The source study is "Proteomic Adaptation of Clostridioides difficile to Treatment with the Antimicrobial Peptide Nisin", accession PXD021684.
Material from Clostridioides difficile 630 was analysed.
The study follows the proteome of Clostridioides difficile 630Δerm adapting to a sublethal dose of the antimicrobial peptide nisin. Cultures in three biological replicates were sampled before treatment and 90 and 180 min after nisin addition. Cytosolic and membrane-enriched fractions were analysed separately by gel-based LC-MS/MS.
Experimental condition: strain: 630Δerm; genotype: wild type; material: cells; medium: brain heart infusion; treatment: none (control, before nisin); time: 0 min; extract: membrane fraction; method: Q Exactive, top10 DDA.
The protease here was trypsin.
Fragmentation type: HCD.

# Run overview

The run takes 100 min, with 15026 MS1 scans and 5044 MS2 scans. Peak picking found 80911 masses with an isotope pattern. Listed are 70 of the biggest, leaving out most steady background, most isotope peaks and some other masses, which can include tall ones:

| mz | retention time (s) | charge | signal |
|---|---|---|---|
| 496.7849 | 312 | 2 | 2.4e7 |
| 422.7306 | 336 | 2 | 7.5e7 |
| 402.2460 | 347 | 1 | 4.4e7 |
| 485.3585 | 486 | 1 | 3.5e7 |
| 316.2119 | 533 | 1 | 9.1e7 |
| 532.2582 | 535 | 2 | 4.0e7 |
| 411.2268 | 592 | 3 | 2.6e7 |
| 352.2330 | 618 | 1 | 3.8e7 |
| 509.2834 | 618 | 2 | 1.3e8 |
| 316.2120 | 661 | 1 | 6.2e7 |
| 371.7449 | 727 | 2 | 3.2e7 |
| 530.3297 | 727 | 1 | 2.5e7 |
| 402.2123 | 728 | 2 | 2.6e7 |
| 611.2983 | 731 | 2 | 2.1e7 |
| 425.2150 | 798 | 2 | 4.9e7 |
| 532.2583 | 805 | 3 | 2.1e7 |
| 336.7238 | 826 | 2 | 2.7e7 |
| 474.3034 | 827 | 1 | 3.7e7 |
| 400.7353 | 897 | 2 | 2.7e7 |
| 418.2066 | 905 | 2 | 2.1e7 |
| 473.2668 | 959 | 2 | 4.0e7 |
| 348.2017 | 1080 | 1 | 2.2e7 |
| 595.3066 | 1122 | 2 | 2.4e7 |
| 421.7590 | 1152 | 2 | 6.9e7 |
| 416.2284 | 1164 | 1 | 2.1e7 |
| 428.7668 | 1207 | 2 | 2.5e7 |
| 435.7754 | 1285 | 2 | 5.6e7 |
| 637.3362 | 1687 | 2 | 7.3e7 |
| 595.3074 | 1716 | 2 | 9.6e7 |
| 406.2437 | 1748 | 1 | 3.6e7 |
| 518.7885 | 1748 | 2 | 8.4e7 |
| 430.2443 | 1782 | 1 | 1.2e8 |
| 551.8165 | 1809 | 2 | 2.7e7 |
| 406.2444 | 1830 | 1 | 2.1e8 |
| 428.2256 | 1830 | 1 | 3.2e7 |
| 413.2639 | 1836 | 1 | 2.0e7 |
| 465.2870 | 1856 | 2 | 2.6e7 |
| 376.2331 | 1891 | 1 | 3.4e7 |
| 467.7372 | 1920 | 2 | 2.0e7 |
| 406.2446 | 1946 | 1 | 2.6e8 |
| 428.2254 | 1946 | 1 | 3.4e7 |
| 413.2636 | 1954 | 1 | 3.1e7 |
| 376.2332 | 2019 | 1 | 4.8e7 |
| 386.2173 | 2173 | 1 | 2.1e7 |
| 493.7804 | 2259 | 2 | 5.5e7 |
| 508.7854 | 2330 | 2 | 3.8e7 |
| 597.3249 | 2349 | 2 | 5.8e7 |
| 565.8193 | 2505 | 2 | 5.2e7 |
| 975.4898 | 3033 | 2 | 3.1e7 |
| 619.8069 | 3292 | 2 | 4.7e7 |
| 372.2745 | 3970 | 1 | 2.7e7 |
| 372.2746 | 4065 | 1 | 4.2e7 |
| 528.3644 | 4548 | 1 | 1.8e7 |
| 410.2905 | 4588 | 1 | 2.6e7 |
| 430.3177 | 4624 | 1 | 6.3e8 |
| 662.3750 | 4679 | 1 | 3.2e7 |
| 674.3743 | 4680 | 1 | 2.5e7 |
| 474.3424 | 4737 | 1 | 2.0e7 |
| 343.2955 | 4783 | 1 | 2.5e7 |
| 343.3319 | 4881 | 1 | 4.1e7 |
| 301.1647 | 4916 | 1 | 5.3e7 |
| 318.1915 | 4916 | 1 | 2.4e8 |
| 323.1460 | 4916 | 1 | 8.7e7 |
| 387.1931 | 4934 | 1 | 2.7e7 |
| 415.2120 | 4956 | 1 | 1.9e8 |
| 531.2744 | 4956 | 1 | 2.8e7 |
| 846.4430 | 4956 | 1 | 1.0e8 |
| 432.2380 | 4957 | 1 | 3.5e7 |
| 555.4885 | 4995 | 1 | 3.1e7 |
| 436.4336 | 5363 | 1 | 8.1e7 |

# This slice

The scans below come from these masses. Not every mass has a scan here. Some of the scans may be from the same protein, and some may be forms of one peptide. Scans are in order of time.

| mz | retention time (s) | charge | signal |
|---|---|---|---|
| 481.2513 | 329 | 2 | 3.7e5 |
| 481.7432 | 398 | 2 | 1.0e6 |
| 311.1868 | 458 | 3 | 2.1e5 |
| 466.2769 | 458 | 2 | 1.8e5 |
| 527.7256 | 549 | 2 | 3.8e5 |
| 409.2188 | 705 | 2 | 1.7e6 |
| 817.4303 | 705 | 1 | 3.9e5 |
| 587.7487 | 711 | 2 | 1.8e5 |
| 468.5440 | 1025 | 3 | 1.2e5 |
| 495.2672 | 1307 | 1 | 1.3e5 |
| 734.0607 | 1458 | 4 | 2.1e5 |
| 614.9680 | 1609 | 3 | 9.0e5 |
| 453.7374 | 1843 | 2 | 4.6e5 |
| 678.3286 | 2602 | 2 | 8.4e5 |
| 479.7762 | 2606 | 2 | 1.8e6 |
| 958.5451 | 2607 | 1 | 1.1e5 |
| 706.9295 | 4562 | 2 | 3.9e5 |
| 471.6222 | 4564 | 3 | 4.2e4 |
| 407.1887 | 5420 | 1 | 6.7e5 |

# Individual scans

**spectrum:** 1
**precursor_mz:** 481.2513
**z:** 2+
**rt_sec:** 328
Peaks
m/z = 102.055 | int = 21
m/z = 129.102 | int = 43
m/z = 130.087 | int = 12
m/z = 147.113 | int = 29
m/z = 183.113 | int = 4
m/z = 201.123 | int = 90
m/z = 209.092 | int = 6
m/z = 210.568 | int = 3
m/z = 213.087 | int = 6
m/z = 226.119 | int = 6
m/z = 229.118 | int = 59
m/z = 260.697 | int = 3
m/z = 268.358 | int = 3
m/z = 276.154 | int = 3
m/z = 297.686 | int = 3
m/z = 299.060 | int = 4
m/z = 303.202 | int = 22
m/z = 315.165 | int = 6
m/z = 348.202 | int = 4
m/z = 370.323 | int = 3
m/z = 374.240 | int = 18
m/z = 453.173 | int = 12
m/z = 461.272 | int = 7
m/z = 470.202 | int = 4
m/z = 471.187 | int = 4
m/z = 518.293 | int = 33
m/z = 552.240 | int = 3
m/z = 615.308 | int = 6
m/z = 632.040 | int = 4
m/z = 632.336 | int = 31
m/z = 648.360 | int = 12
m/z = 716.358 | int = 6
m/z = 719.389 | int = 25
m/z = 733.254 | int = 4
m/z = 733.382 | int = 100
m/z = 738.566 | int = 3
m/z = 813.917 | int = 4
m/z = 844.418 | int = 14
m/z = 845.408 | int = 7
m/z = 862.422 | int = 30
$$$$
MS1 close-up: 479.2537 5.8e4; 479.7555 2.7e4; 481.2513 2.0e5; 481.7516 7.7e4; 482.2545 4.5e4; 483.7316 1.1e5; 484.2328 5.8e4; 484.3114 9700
Ion assignments:
  102.06 immonium E
  129.10 y(1)-H2O
  130.09 y(1)-NH3
  147.11 y(1)
  201.12 a(2)
  229.12 b(2)
  303.20 y(3)
  315.17 int. SAGV
  374.24 y(4)
  461.27 y(5)
  518.29 y(6)
  615.31 y(7)-NH3
  632.34 y(7)
  716.36 y(8)-NH3
  733.38 y(8)
  844.42 y(9)-H2O
  862.42 y(9)
Candidates:
#1 VETNGSAGVK | 99%
Protein: PTS system, fructose-specific IIABC component (fruABC, Q185E0)

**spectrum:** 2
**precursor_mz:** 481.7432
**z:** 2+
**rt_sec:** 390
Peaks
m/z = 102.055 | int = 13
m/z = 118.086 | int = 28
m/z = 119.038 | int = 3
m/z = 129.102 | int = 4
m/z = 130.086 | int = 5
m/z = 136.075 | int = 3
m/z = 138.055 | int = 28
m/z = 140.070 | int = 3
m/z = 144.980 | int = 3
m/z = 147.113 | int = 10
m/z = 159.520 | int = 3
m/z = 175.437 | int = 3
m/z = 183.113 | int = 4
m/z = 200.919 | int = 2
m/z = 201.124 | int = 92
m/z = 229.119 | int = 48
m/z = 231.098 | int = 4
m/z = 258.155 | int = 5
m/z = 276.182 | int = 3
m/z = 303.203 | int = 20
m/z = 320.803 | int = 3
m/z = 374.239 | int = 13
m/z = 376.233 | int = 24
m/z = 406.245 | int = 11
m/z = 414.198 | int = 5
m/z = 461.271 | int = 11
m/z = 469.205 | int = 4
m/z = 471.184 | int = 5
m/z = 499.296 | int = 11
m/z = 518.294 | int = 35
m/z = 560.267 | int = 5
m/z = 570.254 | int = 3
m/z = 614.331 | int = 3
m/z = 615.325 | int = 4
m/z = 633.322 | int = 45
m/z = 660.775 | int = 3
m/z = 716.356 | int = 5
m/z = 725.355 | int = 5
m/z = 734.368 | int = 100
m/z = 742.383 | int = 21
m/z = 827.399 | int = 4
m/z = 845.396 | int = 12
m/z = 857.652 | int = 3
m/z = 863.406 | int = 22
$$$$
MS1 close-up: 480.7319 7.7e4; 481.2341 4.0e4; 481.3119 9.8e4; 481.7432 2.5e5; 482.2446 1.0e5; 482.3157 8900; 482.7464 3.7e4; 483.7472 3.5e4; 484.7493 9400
Compared with scan 1, the neutral mass is about 0.98 Da heavier. Shared peaks include scan 1's b(2), y(1), y(3), y(4), y(5) and y(6). Moved by the same mass: scan 1's y(7) to 633.32, y(8) to 734.37, y(9) to 863.41.
Ion assignments:
  102.06 immonium E
  129.10 y(1)-H2O
  130.09 y(1)-NH3
  147.11 y(1)
  201.12 a(2)
  229.12 b(2)
  231.10 int. ET
  303.20 y(3)
  374.24 y(4)
  461.27 y(5)
  518.29 y(6)
  633.32 y(7)
  716.36 y(8)-H2O
  734.37 y(8)
  845.40 y(9)-H2O
  863.41 y(9)
Candidates:
#1 VETN(+0.98)GSAGVK | 99%
Protein: PTS system, fructose-specific IIABC component (fruABC, Q185E0)

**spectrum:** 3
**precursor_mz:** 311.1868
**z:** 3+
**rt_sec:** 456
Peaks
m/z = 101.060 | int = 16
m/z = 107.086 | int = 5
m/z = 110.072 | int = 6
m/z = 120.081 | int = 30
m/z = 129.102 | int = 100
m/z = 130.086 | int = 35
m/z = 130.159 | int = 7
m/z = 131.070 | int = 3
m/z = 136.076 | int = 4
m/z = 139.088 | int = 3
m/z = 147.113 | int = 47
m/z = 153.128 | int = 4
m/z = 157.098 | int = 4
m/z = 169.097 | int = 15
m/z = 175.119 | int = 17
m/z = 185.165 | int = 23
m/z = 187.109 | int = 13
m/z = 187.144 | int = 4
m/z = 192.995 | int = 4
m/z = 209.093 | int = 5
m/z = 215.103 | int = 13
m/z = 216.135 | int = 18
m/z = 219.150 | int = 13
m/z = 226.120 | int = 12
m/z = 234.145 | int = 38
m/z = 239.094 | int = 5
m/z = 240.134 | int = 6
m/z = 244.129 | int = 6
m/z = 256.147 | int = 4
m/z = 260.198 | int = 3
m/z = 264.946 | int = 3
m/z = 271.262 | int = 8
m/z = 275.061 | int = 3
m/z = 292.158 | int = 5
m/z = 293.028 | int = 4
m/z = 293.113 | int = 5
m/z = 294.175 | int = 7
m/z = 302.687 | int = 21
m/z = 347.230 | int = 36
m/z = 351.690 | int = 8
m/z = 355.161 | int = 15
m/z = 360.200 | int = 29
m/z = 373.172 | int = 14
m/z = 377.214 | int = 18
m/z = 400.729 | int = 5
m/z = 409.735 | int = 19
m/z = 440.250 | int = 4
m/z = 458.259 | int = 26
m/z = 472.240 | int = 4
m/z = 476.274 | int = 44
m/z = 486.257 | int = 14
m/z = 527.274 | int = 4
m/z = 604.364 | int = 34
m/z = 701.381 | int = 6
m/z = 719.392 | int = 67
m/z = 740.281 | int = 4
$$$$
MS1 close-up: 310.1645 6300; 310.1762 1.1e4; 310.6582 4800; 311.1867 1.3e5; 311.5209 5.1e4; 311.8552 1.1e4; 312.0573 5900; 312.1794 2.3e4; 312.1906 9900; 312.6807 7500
Ion assignments:
  129.10 y(1)-H2O
  130.09 y(1)-NH3
  147.11 y(1)
  185.17 a(2)
  187.11 int. VD-CO
  215.10 int. VD
  216.14 y(2)-H2O
  234.15 y(2)
  244.13 int. DK
  294.18 y(5)-NH3++
  302.69 y(5)++
  347.23 y(3)
  351.69 y(6)-NH3++
  355.16 int. DKE-H2O
  360.20 y(6)++
  373.17 int. DKE
  400.73 y(7)-H2O++
  409.74 y(7)++
  458.26 y(4)-H2O
  472.24 int. VDKE
  476.27 y(4)
  486.26 int. DKEL
  604.36 y(5)
  701.38 y(6)-H2O
  719.39 y(6)
Candidates:
#1 IVDKELSK | 99%
Protein: Membrane protein (CD630_00290, Q18CB1)

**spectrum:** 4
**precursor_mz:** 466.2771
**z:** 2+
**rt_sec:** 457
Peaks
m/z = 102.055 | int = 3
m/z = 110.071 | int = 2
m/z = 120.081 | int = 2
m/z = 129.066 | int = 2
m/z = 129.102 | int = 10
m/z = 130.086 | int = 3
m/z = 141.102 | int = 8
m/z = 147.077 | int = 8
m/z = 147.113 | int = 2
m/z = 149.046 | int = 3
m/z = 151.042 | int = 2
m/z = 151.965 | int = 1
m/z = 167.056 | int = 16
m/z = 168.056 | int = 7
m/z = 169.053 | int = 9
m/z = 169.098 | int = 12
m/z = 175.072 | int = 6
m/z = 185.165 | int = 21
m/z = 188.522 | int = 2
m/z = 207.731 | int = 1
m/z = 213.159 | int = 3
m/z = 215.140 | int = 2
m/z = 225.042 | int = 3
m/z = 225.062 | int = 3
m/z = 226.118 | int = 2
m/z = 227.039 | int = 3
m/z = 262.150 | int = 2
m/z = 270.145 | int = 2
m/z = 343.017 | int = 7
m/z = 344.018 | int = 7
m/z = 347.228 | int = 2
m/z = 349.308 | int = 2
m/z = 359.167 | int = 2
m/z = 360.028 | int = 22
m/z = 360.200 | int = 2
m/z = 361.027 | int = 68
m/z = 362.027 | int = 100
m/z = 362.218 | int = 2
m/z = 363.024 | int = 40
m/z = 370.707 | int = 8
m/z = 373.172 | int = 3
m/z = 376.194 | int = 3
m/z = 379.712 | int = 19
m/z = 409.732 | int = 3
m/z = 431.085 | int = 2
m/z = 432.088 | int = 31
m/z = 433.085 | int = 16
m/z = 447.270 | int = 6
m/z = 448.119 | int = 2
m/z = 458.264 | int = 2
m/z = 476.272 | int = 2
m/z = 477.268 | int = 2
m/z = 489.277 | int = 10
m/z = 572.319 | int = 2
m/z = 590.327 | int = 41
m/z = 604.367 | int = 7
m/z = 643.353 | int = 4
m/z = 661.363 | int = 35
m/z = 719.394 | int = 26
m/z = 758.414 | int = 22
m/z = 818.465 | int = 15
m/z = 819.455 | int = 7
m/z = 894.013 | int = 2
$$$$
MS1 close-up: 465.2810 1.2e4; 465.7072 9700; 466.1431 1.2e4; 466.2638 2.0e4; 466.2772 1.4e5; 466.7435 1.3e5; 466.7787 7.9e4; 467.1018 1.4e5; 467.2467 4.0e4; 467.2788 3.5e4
Same neutral mass as scan 3, in a different charge state and at about the same time. The peaks in common include that scan's y(1), y(3), y(4), y(5), y(6), y(6)++ and y(7)++.
Ion assignments:
  102.06 immonium E
  129.10 y(1)-H2O
  130.09 y(1)-NH3
  147.11 y(1)
  185.17 a(2)
  213.16 b(2)
  347.23 y(3)
  360.20 y(6)++
  409.73 y(7)++
  458.26 y(4)-H2O
  476.27 y(4)
  604.37 y(5)
  719.39 y(6)
  818.47 y(7)
Candidates:
#1 IVDKELSK | 90%
Protein: Membrane protein (CD630_00290, Q18CB1)

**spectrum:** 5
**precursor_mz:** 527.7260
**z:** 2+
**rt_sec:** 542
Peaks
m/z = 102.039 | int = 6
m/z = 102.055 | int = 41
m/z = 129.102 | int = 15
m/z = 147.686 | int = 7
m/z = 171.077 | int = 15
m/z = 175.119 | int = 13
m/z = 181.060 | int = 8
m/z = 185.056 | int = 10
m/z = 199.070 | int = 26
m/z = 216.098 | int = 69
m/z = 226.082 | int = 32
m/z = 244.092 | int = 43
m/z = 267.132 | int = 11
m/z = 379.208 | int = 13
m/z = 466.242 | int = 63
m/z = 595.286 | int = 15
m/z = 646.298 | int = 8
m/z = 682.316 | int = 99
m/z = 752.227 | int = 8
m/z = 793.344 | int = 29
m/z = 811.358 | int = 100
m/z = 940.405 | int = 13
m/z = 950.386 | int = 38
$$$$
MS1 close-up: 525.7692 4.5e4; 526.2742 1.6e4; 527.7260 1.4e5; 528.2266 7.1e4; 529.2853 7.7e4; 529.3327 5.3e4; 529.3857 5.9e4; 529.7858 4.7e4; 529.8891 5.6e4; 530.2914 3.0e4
Ion assignments:
  102.06 immonium E
  175.12 y(1)
  216.10 a(2)
  226.08 b(2)-H2O
  244.09 b(2)
  379.21 y(3)
  466.24 y(4)
  595.29 y(5)
  682.32 y(6)
  793.34 y(7)-H2O
  811.36 y(7)
  940.41 y(8)
Candidates:
#1 NEESESGFR | 99%
Protein: PTS system, fructose-specific IIABC component (fruABC, Q185E0)

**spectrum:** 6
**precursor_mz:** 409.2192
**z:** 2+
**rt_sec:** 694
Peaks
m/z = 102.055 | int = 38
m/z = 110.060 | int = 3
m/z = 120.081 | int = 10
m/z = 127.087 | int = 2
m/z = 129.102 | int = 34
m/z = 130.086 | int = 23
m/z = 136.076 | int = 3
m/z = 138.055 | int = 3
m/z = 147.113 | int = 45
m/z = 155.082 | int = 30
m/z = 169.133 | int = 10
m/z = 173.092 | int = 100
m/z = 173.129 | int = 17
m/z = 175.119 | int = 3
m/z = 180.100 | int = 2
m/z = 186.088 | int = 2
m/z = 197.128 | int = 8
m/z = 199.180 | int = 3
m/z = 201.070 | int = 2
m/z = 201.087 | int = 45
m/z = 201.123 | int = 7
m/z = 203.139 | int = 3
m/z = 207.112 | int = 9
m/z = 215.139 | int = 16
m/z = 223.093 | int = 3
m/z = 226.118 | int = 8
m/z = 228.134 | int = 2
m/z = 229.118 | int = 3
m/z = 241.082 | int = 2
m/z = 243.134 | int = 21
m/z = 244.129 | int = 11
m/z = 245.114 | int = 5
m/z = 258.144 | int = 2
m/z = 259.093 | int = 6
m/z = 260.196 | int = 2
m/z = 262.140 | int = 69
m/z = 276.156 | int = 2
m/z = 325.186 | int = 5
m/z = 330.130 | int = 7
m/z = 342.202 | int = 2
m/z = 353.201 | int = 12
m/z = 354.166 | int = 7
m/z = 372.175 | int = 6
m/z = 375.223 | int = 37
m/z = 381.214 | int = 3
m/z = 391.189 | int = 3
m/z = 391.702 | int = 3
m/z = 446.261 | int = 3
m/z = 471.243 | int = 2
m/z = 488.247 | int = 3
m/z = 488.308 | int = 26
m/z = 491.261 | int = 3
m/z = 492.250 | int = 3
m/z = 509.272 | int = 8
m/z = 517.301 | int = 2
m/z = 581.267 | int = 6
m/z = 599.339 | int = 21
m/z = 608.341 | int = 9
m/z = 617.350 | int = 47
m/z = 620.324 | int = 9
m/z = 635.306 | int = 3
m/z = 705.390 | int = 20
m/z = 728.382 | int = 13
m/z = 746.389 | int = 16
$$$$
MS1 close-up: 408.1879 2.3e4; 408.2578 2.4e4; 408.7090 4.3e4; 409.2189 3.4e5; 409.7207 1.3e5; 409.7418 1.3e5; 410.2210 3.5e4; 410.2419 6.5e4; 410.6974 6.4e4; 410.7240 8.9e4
Ion assignments:
  102.06 immonium E
  129.10 y(1)-H2O
  130.09 y(1)-NH3
  147.11 y(1)
  173.09 a(2)
  201.09 b(2)
  201.12 int. ID-CO
  215.14 int. EL-CO
  229.12 int. ID
  241.08 int. EE-H2O
  243.13 int. EL
  244.13 y(2)-H2O
  245.11 y(2)-NH3
  259.09 int. EE
  262.14 y(2)
  330.13 b(3)
  342.20 int. LID
  354.17 int. EEL-H2O
  372.18 int. EEL
  375.22 y(3)
  471.24 int. ELID
  488.31 y(4)
  599.34 y(5)-H2O
  617.35 y(5)
  728.38 y(6)-H2O
  746.39 y(6)
Candidates:
#1 AEELIDK | 95%
Protein: PTS system, fructose-specific IIABC component (fruABC, Q185E0)

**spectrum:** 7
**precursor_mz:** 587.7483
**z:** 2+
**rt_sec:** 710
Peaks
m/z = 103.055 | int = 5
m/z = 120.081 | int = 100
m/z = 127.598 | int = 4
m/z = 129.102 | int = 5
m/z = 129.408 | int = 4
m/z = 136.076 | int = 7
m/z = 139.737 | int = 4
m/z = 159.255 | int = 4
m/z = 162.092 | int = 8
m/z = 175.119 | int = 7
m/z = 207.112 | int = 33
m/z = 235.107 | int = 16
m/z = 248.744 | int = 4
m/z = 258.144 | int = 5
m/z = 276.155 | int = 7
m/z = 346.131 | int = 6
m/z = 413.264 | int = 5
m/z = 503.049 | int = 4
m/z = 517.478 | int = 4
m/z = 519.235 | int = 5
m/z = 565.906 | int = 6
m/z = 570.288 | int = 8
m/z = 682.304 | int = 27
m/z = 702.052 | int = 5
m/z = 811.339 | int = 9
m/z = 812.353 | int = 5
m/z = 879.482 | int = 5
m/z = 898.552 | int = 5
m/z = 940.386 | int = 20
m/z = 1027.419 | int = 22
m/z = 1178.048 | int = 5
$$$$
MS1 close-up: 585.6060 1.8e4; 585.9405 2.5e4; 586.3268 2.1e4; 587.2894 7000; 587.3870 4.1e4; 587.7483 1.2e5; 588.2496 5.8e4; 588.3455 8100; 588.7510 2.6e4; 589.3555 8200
Ion assignments:
  120.08 immonium F
  129.10 y(1)-H2O
  136.08 immonium Y
  207.11 a(2)
  235.11 b(2)
  258.14 y(2)-H2O
  276.16 y(2)
  519.24 y(4)
  682.30 y(5)
  811.34 y(6)
  940.39 y(7)
  1027.42 y(8)
Candidates:
#1 FSEEYQDEK | 99%
Protein: PTS system, fructose-specific IIABC component (fruABC, Q185E0)

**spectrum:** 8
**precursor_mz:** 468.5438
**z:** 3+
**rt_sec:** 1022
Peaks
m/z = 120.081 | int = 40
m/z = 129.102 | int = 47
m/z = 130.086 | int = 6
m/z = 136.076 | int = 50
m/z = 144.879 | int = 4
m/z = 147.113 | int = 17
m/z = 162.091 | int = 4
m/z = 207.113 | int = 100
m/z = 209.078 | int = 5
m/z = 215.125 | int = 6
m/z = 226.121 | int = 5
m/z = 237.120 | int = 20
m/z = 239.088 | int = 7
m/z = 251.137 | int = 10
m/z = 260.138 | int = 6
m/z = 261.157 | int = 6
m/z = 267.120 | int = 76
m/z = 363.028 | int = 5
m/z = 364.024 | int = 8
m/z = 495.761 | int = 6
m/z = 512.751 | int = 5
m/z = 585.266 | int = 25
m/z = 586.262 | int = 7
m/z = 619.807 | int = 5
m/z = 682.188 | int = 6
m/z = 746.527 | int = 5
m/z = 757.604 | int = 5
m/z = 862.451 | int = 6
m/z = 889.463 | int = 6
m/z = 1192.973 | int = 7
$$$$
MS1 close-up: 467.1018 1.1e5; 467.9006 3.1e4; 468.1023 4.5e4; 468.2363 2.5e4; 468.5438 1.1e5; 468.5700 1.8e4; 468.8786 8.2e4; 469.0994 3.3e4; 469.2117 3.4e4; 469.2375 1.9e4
Ion assignments: nothing assigned
Candidates: no peptide assigned

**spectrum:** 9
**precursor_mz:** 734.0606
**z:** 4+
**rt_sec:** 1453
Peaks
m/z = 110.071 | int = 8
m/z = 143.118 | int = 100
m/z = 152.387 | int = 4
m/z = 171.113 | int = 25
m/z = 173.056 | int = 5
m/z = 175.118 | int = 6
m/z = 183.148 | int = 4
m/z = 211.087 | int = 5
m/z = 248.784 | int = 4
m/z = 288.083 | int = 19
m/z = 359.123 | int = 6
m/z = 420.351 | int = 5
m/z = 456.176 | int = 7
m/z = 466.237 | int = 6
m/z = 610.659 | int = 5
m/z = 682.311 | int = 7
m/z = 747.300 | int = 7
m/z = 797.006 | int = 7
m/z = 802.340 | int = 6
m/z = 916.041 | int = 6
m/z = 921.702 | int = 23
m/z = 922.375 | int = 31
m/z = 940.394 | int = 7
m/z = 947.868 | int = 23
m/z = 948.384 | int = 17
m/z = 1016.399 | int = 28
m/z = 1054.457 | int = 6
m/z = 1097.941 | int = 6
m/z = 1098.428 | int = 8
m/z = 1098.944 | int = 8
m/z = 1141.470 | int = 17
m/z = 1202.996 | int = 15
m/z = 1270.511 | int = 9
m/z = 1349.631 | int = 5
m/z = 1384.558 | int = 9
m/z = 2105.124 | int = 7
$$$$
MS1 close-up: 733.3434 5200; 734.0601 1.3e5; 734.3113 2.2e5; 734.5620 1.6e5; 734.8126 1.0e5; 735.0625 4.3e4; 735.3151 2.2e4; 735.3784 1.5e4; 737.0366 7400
Relative to scan 5, the neutral mass is about 1878.78 Da heavier. The peaks in common include scan 5's y(1), y(4), y(6) and y(8).
Ion assignments:
  110.07 immonium H
  143.12 a(2)
  171.11 b(2)
  173.06 int. N(+0.98)G
  175.12 y(1)
  288.08 int. N(+0.98)GD
  466.24 y(4)
  682.31 y(6)
  802.34 y(22)+++
  921.70 y(26)+++
  922.38 y(8)-H2O
  940.39 y(8)
  947.87 y(18)++
  1016.40 y(19)++
  1097.94 y(20)++
  1141.47 y(10)
  1203.00 y(22)++
  1270.51 y(11)
  1384.56 y(12)
Candidates:
#1 AVN(+0.98)GDAPIYHGGDGSHNESNEESESGFR | 90%
Protein: PTS system, fructose-specific IIABC component (fruABC, Q185E0)

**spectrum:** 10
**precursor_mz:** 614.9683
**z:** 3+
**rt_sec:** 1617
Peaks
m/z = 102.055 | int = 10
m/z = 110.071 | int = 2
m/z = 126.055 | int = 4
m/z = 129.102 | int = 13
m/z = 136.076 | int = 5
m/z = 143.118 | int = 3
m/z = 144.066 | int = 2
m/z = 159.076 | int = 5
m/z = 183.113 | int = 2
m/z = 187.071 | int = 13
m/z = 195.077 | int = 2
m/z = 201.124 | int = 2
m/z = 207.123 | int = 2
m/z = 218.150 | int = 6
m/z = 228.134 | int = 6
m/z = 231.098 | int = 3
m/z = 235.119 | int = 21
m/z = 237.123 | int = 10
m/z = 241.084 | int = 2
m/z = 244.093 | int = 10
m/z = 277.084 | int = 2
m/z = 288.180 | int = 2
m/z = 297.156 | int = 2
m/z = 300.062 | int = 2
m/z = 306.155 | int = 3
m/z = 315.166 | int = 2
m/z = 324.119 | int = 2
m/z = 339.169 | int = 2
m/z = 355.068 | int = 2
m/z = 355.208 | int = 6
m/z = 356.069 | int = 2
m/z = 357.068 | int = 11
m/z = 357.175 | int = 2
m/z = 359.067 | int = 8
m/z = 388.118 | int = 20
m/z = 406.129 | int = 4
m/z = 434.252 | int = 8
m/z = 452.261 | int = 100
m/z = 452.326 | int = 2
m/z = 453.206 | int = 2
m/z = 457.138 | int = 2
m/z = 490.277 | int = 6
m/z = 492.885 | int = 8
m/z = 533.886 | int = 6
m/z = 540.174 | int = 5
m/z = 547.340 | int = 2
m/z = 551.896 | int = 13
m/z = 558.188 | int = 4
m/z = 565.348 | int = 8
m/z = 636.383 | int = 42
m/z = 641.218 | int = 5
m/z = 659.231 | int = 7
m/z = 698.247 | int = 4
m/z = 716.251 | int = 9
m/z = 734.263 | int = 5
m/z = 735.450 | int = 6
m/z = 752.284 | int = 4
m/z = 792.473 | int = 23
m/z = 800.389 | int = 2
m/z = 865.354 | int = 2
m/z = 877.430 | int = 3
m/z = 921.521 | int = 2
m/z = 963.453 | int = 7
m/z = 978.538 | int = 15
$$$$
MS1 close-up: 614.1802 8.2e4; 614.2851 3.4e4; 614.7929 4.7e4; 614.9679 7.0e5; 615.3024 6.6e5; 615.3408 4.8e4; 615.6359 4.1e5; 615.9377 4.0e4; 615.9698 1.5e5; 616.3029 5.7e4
Ion assignments:
  102.06 a(1)
  110.07 immonium H
  129.10 y(1)-H2O
  159.08 int. TG
  187.07 int. GE
  201.12 y(2)-NH3
  207.12 int. PH-CO
  218.15 y(2)
  228.13 int. GIG
  231.10 a(2)
  235.12 int. PH
  241.08 b(2)-H2O
  244.09 int. GEG
  277.08 int. EM(+15.99)
  306.16 int. PHA
  355.21 y(3)
  357.18 int. GIGE
  388.12 b(3)-H2O
  406.13 b(3)
  434.25 y(4)-H2O
  452.26 y(4)
  565.35 y(5)
  636.38 y(6)
  734.26 b(7)-H2O
  735.45 y(7)
  752.28 b(7)
  792.47 y(8)
  865.35 b(8)
  921.52 y(9)
  978.54 y(10)
Candidates:
#1 EEM(+15.99)STTGIGEGVAIPHAK | 99%
Protein: PTS system, fructose-specific IIABC component (fruABC, Q185E0)

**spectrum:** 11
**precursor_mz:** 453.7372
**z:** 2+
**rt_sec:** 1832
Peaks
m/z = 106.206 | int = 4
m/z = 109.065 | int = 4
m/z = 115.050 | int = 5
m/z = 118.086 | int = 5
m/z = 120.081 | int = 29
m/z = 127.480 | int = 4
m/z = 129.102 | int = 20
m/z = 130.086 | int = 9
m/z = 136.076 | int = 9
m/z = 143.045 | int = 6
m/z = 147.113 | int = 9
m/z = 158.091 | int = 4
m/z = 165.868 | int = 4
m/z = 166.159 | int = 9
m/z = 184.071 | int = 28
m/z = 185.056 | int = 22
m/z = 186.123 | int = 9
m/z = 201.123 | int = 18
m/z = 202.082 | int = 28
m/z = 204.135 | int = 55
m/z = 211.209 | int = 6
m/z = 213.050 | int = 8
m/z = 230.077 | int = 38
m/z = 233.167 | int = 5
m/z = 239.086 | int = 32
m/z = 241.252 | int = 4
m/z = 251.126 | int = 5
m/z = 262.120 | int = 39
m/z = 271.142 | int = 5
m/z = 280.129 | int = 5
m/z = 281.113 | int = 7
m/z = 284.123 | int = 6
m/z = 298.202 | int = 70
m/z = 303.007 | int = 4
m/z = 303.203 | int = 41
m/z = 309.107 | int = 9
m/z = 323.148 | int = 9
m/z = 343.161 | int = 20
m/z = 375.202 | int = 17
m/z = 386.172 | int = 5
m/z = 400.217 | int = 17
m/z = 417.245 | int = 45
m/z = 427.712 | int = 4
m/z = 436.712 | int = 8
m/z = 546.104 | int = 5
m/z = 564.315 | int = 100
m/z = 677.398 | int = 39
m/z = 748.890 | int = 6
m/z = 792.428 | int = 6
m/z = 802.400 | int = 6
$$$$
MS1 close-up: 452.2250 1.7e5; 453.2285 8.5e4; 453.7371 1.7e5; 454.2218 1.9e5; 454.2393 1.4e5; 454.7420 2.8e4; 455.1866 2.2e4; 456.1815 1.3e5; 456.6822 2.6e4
Ion assignments:
  120.08 immonium F
  129.10 y(1)-H2O
  130.09 y(1)-NH3
  147.11 y(1)
  186.12 y(2)-H2O
  202.08 a(2)
  204.14 y(2)
  213.05 b(2)-NH3
  230.08 b(2)
  262.12 int. FN
  271.14 int. NVG
  303.20 y(3)
  343.16 b(3)
  375.20 int. LFN
  400.22 y(4)-NH3
  417.25 y(4)
  564.32 y(5)
  677.40 y(6)
  792.43 y(7)
Candidates:
#1 NDLFNVGK | 99%
Protein: Membrane protein (CD630_00290, Q18CB1)

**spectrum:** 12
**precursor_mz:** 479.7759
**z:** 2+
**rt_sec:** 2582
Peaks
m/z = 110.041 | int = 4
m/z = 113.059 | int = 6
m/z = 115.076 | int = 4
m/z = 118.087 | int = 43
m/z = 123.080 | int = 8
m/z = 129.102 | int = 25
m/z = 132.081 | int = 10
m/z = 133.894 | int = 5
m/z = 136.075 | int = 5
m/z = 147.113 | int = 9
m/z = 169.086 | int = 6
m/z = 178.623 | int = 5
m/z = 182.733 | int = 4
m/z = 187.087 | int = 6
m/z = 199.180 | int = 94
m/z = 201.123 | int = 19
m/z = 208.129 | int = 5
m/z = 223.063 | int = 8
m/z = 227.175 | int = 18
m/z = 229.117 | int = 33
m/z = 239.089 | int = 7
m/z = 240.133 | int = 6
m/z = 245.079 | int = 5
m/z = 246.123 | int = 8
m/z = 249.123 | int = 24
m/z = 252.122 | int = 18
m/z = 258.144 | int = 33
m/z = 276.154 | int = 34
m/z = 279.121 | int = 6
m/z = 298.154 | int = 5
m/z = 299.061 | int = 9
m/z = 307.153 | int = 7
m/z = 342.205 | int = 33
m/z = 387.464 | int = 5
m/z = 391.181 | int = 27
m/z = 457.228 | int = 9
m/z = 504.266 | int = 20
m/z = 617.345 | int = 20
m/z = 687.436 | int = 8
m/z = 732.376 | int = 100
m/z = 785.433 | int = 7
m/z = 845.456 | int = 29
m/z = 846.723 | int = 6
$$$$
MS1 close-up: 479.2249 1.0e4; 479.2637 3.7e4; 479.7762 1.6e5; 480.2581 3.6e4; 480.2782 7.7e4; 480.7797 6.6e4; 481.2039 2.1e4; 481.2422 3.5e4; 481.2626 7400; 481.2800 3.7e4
Ion assignments:
  129.10 y(1)-H2O
  147.11 y(1)
  199.18 a(2)
  201.12 int. ID-CO
  227.18 b(2)
  229.12 int. ID
  245.08 int. DE
  258.14 y(2)-H2O
  276.15 y(2)
  342.21 b(3)
  391.18 y(3)
  457.23 int. DLLD
  504.27 y(4)
  617.35 y(5)
  732.38 y(6)
  845.46 y(7)
Candidates:
#1 IIDLLDEK | 99%
Protein: PTS system, fructose-specific IIABC component (fruABC, Q185E0)

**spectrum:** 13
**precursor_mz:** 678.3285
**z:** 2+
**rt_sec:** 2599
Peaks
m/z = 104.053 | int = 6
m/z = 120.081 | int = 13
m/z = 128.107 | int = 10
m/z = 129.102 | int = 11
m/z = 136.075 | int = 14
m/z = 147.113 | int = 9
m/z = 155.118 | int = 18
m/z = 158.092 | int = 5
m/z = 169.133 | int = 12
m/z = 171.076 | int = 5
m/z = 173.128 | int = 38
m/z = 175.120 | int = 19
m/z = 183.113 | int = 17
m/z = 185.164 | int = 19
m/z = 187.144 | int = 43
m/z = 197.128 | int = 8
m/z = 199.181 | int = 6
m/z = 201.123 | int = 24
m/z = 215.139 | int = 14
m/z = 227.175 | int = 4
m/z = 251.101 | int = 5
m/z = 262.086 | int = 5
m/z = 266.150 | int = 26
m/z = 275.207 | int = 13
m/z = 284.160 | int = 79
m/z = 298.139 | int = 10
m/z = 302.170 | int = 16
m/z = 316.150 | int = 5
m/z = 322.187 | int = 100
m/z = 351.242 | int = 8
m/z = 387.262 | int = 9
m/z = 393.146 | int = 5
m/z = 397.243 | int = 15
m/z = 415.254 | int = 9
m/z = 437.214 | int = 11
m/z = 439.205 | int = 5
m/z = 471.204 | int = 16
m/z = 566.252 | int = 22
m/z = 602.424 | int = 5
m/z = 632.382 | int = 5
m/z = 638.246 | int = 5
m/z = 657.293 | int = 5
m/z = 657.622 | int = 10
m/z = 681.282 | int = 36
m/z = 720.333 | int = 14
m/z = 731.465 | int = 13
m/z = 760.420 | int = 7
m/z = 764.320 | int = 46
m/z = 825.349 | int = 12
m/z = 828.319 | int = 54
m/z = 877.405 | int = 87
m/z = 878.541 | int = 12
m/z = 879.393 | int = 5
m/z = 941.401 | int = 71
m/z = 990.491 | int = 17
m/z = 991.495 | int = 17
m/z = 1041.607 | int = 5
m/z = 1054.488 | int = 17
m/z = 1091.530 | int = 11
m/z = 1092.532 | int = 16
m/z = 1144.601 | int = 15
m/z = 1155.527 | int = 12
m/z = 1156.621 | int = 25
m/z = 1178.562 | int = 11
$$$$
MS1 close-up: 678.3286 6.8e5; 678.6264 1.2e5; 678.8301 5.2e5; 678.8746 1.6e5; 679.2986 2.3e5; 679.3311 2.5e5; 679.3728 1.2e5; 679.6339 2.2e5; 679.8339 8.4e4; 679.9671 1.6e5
Ion assignments:
  104.05 immonium M
  120.08 immonium F
  158.09 y(1)-NH3
  173.13 a(2)
  175.12 y(1)
  183.11 b(2)-H2O
  187.14 int. TI-CO
  197.13 int. TI-H2O
  199.18 int. IL-CO
  201.12 b(2)
  215.14 int. TI
  227.18 int. IL
  284.16 b(3)-H2O
  302.17 b(3)
  322.19 y(2)
  387.26 a(4)
  397.24 b(4)-H2O
  415.25 b(4)
  437.21 y(3)
  439.21 y(7)-CH4SO++
  471.20 y(7)++
  566.25 y(4)
  681.28 y(5)
  764.32 y(6)-CH4SO
  828.32 y(6)
  877.41 y(7)-CH4SO
  941.40 y(7)
  990.49 y(8)-CH4SO
  991.50 y(8)-CH4SO isotope
  1054.49 y(8)
  1091.53 y(9)-CH4SO
  1155.53 y(9)
  1178.56 y(10)-CH4SO
Candidates:
#1 LSTILM(+15.99)DEDFR | 99%
Protein: PTS system, fructose-specific IIABC component (fruABC, Q185E0)

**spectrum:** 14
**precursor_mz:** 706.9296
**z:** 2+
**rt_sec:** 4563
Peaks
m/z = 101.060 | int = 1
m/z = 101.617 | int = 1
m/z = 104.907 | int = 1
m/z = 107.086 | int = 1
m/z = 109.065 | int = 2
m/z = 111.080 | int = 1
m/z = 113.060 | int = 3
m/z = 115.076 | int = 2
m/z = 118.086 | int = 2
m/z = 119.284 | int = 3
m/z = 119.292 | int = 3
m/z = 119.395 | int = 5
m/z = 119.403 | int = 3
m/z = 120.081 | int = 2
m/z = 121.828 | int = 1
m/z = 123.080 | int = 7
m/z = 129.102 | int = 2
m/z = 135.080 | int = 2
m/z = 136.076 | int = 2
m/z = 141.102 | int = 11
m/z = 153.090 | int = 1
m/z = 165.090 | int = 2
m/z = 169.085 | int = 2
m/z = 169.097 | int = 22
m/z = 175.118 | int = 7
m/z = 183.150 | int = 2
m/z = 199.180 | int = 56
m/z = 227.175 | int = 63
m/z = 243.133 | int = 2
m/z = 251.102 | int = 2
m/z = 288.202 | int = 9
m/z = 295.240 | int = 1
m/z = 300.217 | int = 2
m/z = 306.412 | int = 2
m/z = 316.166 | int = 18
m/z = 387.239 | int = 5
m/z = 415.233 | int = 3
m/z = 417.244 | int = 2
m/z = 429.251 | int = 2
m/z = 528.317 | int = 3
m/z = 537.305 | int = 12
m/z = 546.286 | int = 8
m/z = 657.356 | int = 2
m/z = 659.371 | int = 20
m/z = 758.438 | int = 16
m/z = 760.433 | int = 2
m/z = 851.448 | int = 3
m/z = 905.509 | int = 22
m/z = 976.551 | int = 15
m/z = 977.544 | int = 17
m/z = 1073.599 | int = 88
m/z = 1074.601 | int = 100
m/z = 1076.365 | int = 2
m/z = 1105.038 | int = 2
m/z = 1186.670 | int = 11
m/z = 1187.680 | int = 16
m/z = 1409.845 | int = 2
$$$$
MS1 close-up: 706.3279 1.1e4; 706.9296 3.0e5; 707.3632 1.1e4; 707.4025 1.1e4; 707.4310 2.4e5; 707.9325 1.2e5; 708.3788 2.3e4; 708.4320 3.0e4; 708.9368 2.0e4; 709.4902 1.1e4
Ion assignments:
  120.08 immonium F
  141.10 int. PA-CO
  169.10 int. PA
  175.12 y(1)
  199.18 a(2)
  227.18 b(2)
  243.13 int. LE
  288.20 y(2)
  316.17 int. PAF
  415.23 int. PAFV
  417.24 y(3)
  429.25 int. IPAF
  528.32 int. PAFVL
  537.31 y(9)++
  546.29 y(4)
  657.36 int. PAFVLE
  659.37 y(5)
  758.44 y(6)
  905.51 y(7)
  976.55 y(8)
  1073.60 y(9)
  1074.60 y(9) isotope
  1186.67 y(10)
Candidates:
#1 LIIPAFVLEELR | 99%
Protein: Membrane protein (CD630_00290, Q18CB1)

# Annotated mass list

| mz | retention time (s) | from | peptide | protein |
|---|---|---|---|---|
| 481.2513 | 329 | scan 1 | VETNGSAGVK | fruABC |
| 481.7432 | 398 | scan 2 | VETN(+0.98)GSAGVK | fruABC |
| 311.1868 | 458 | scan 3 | IVDKELSK | Membrane protein (Q18CB1) |
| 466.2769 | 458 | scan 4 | IVDKELSK | Membrane protein (Q18CB1) |
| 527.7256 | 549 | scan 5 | NEESESGFR | fruABC |
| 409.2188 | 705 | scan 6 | AEELIDK | fruABC |
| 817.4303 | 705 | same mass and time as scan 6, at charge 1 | AEELIDK | fruABC |
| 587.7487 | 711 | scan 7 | FSEEYQDEK | fruABC |
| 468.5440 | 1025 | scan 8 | unassigned | - |
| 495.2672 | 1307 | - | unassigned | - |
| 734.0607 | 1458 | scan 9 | AVN(+0.98)GDAPIYHGGDGSHNESNEESESGFR | fruABC |
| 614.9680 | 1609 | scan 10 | EEM(+15.99)STTGIGEGVAIPHAK | fruABC |
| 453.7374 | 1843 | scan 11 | NDLFNVGK | Membrane protein (Q18CB1) |
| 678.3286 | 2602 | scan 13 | LSTILM(+15.99)DEDFR | fruABC |
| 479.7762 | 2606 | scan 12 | IIDLLDEK | fruABC |
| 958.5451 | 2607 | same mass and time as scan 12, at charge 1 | IIDLLDEK | fruABC |
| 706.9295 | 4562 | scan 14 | LIIPAFVLEELR | Membrane protein (Q18CB1) |
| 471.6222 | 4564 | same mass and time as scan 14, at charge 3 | LIIPAFVLEELR | Membrane protein (Q18CB1) |
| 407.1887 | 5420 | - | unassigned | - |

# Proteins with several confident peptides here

- Scans 1, 2, 5, 6, 7, 9, 10, 12 and 13: 8 peptides of PTS system, fructose-specific IIABC component (fruABC, Q185E0). These scans cover residues 3-10, 52-69, 120-130, 154-162, 215-224 and 268-302 of its 639 residues.
- Scans 3, 4, 11 and 14: 3 peptides of Membrane protein (CD630_00290, Q18CB1). These scans cover residues 72-79, 137-144 and 196-207 of its 364 residues.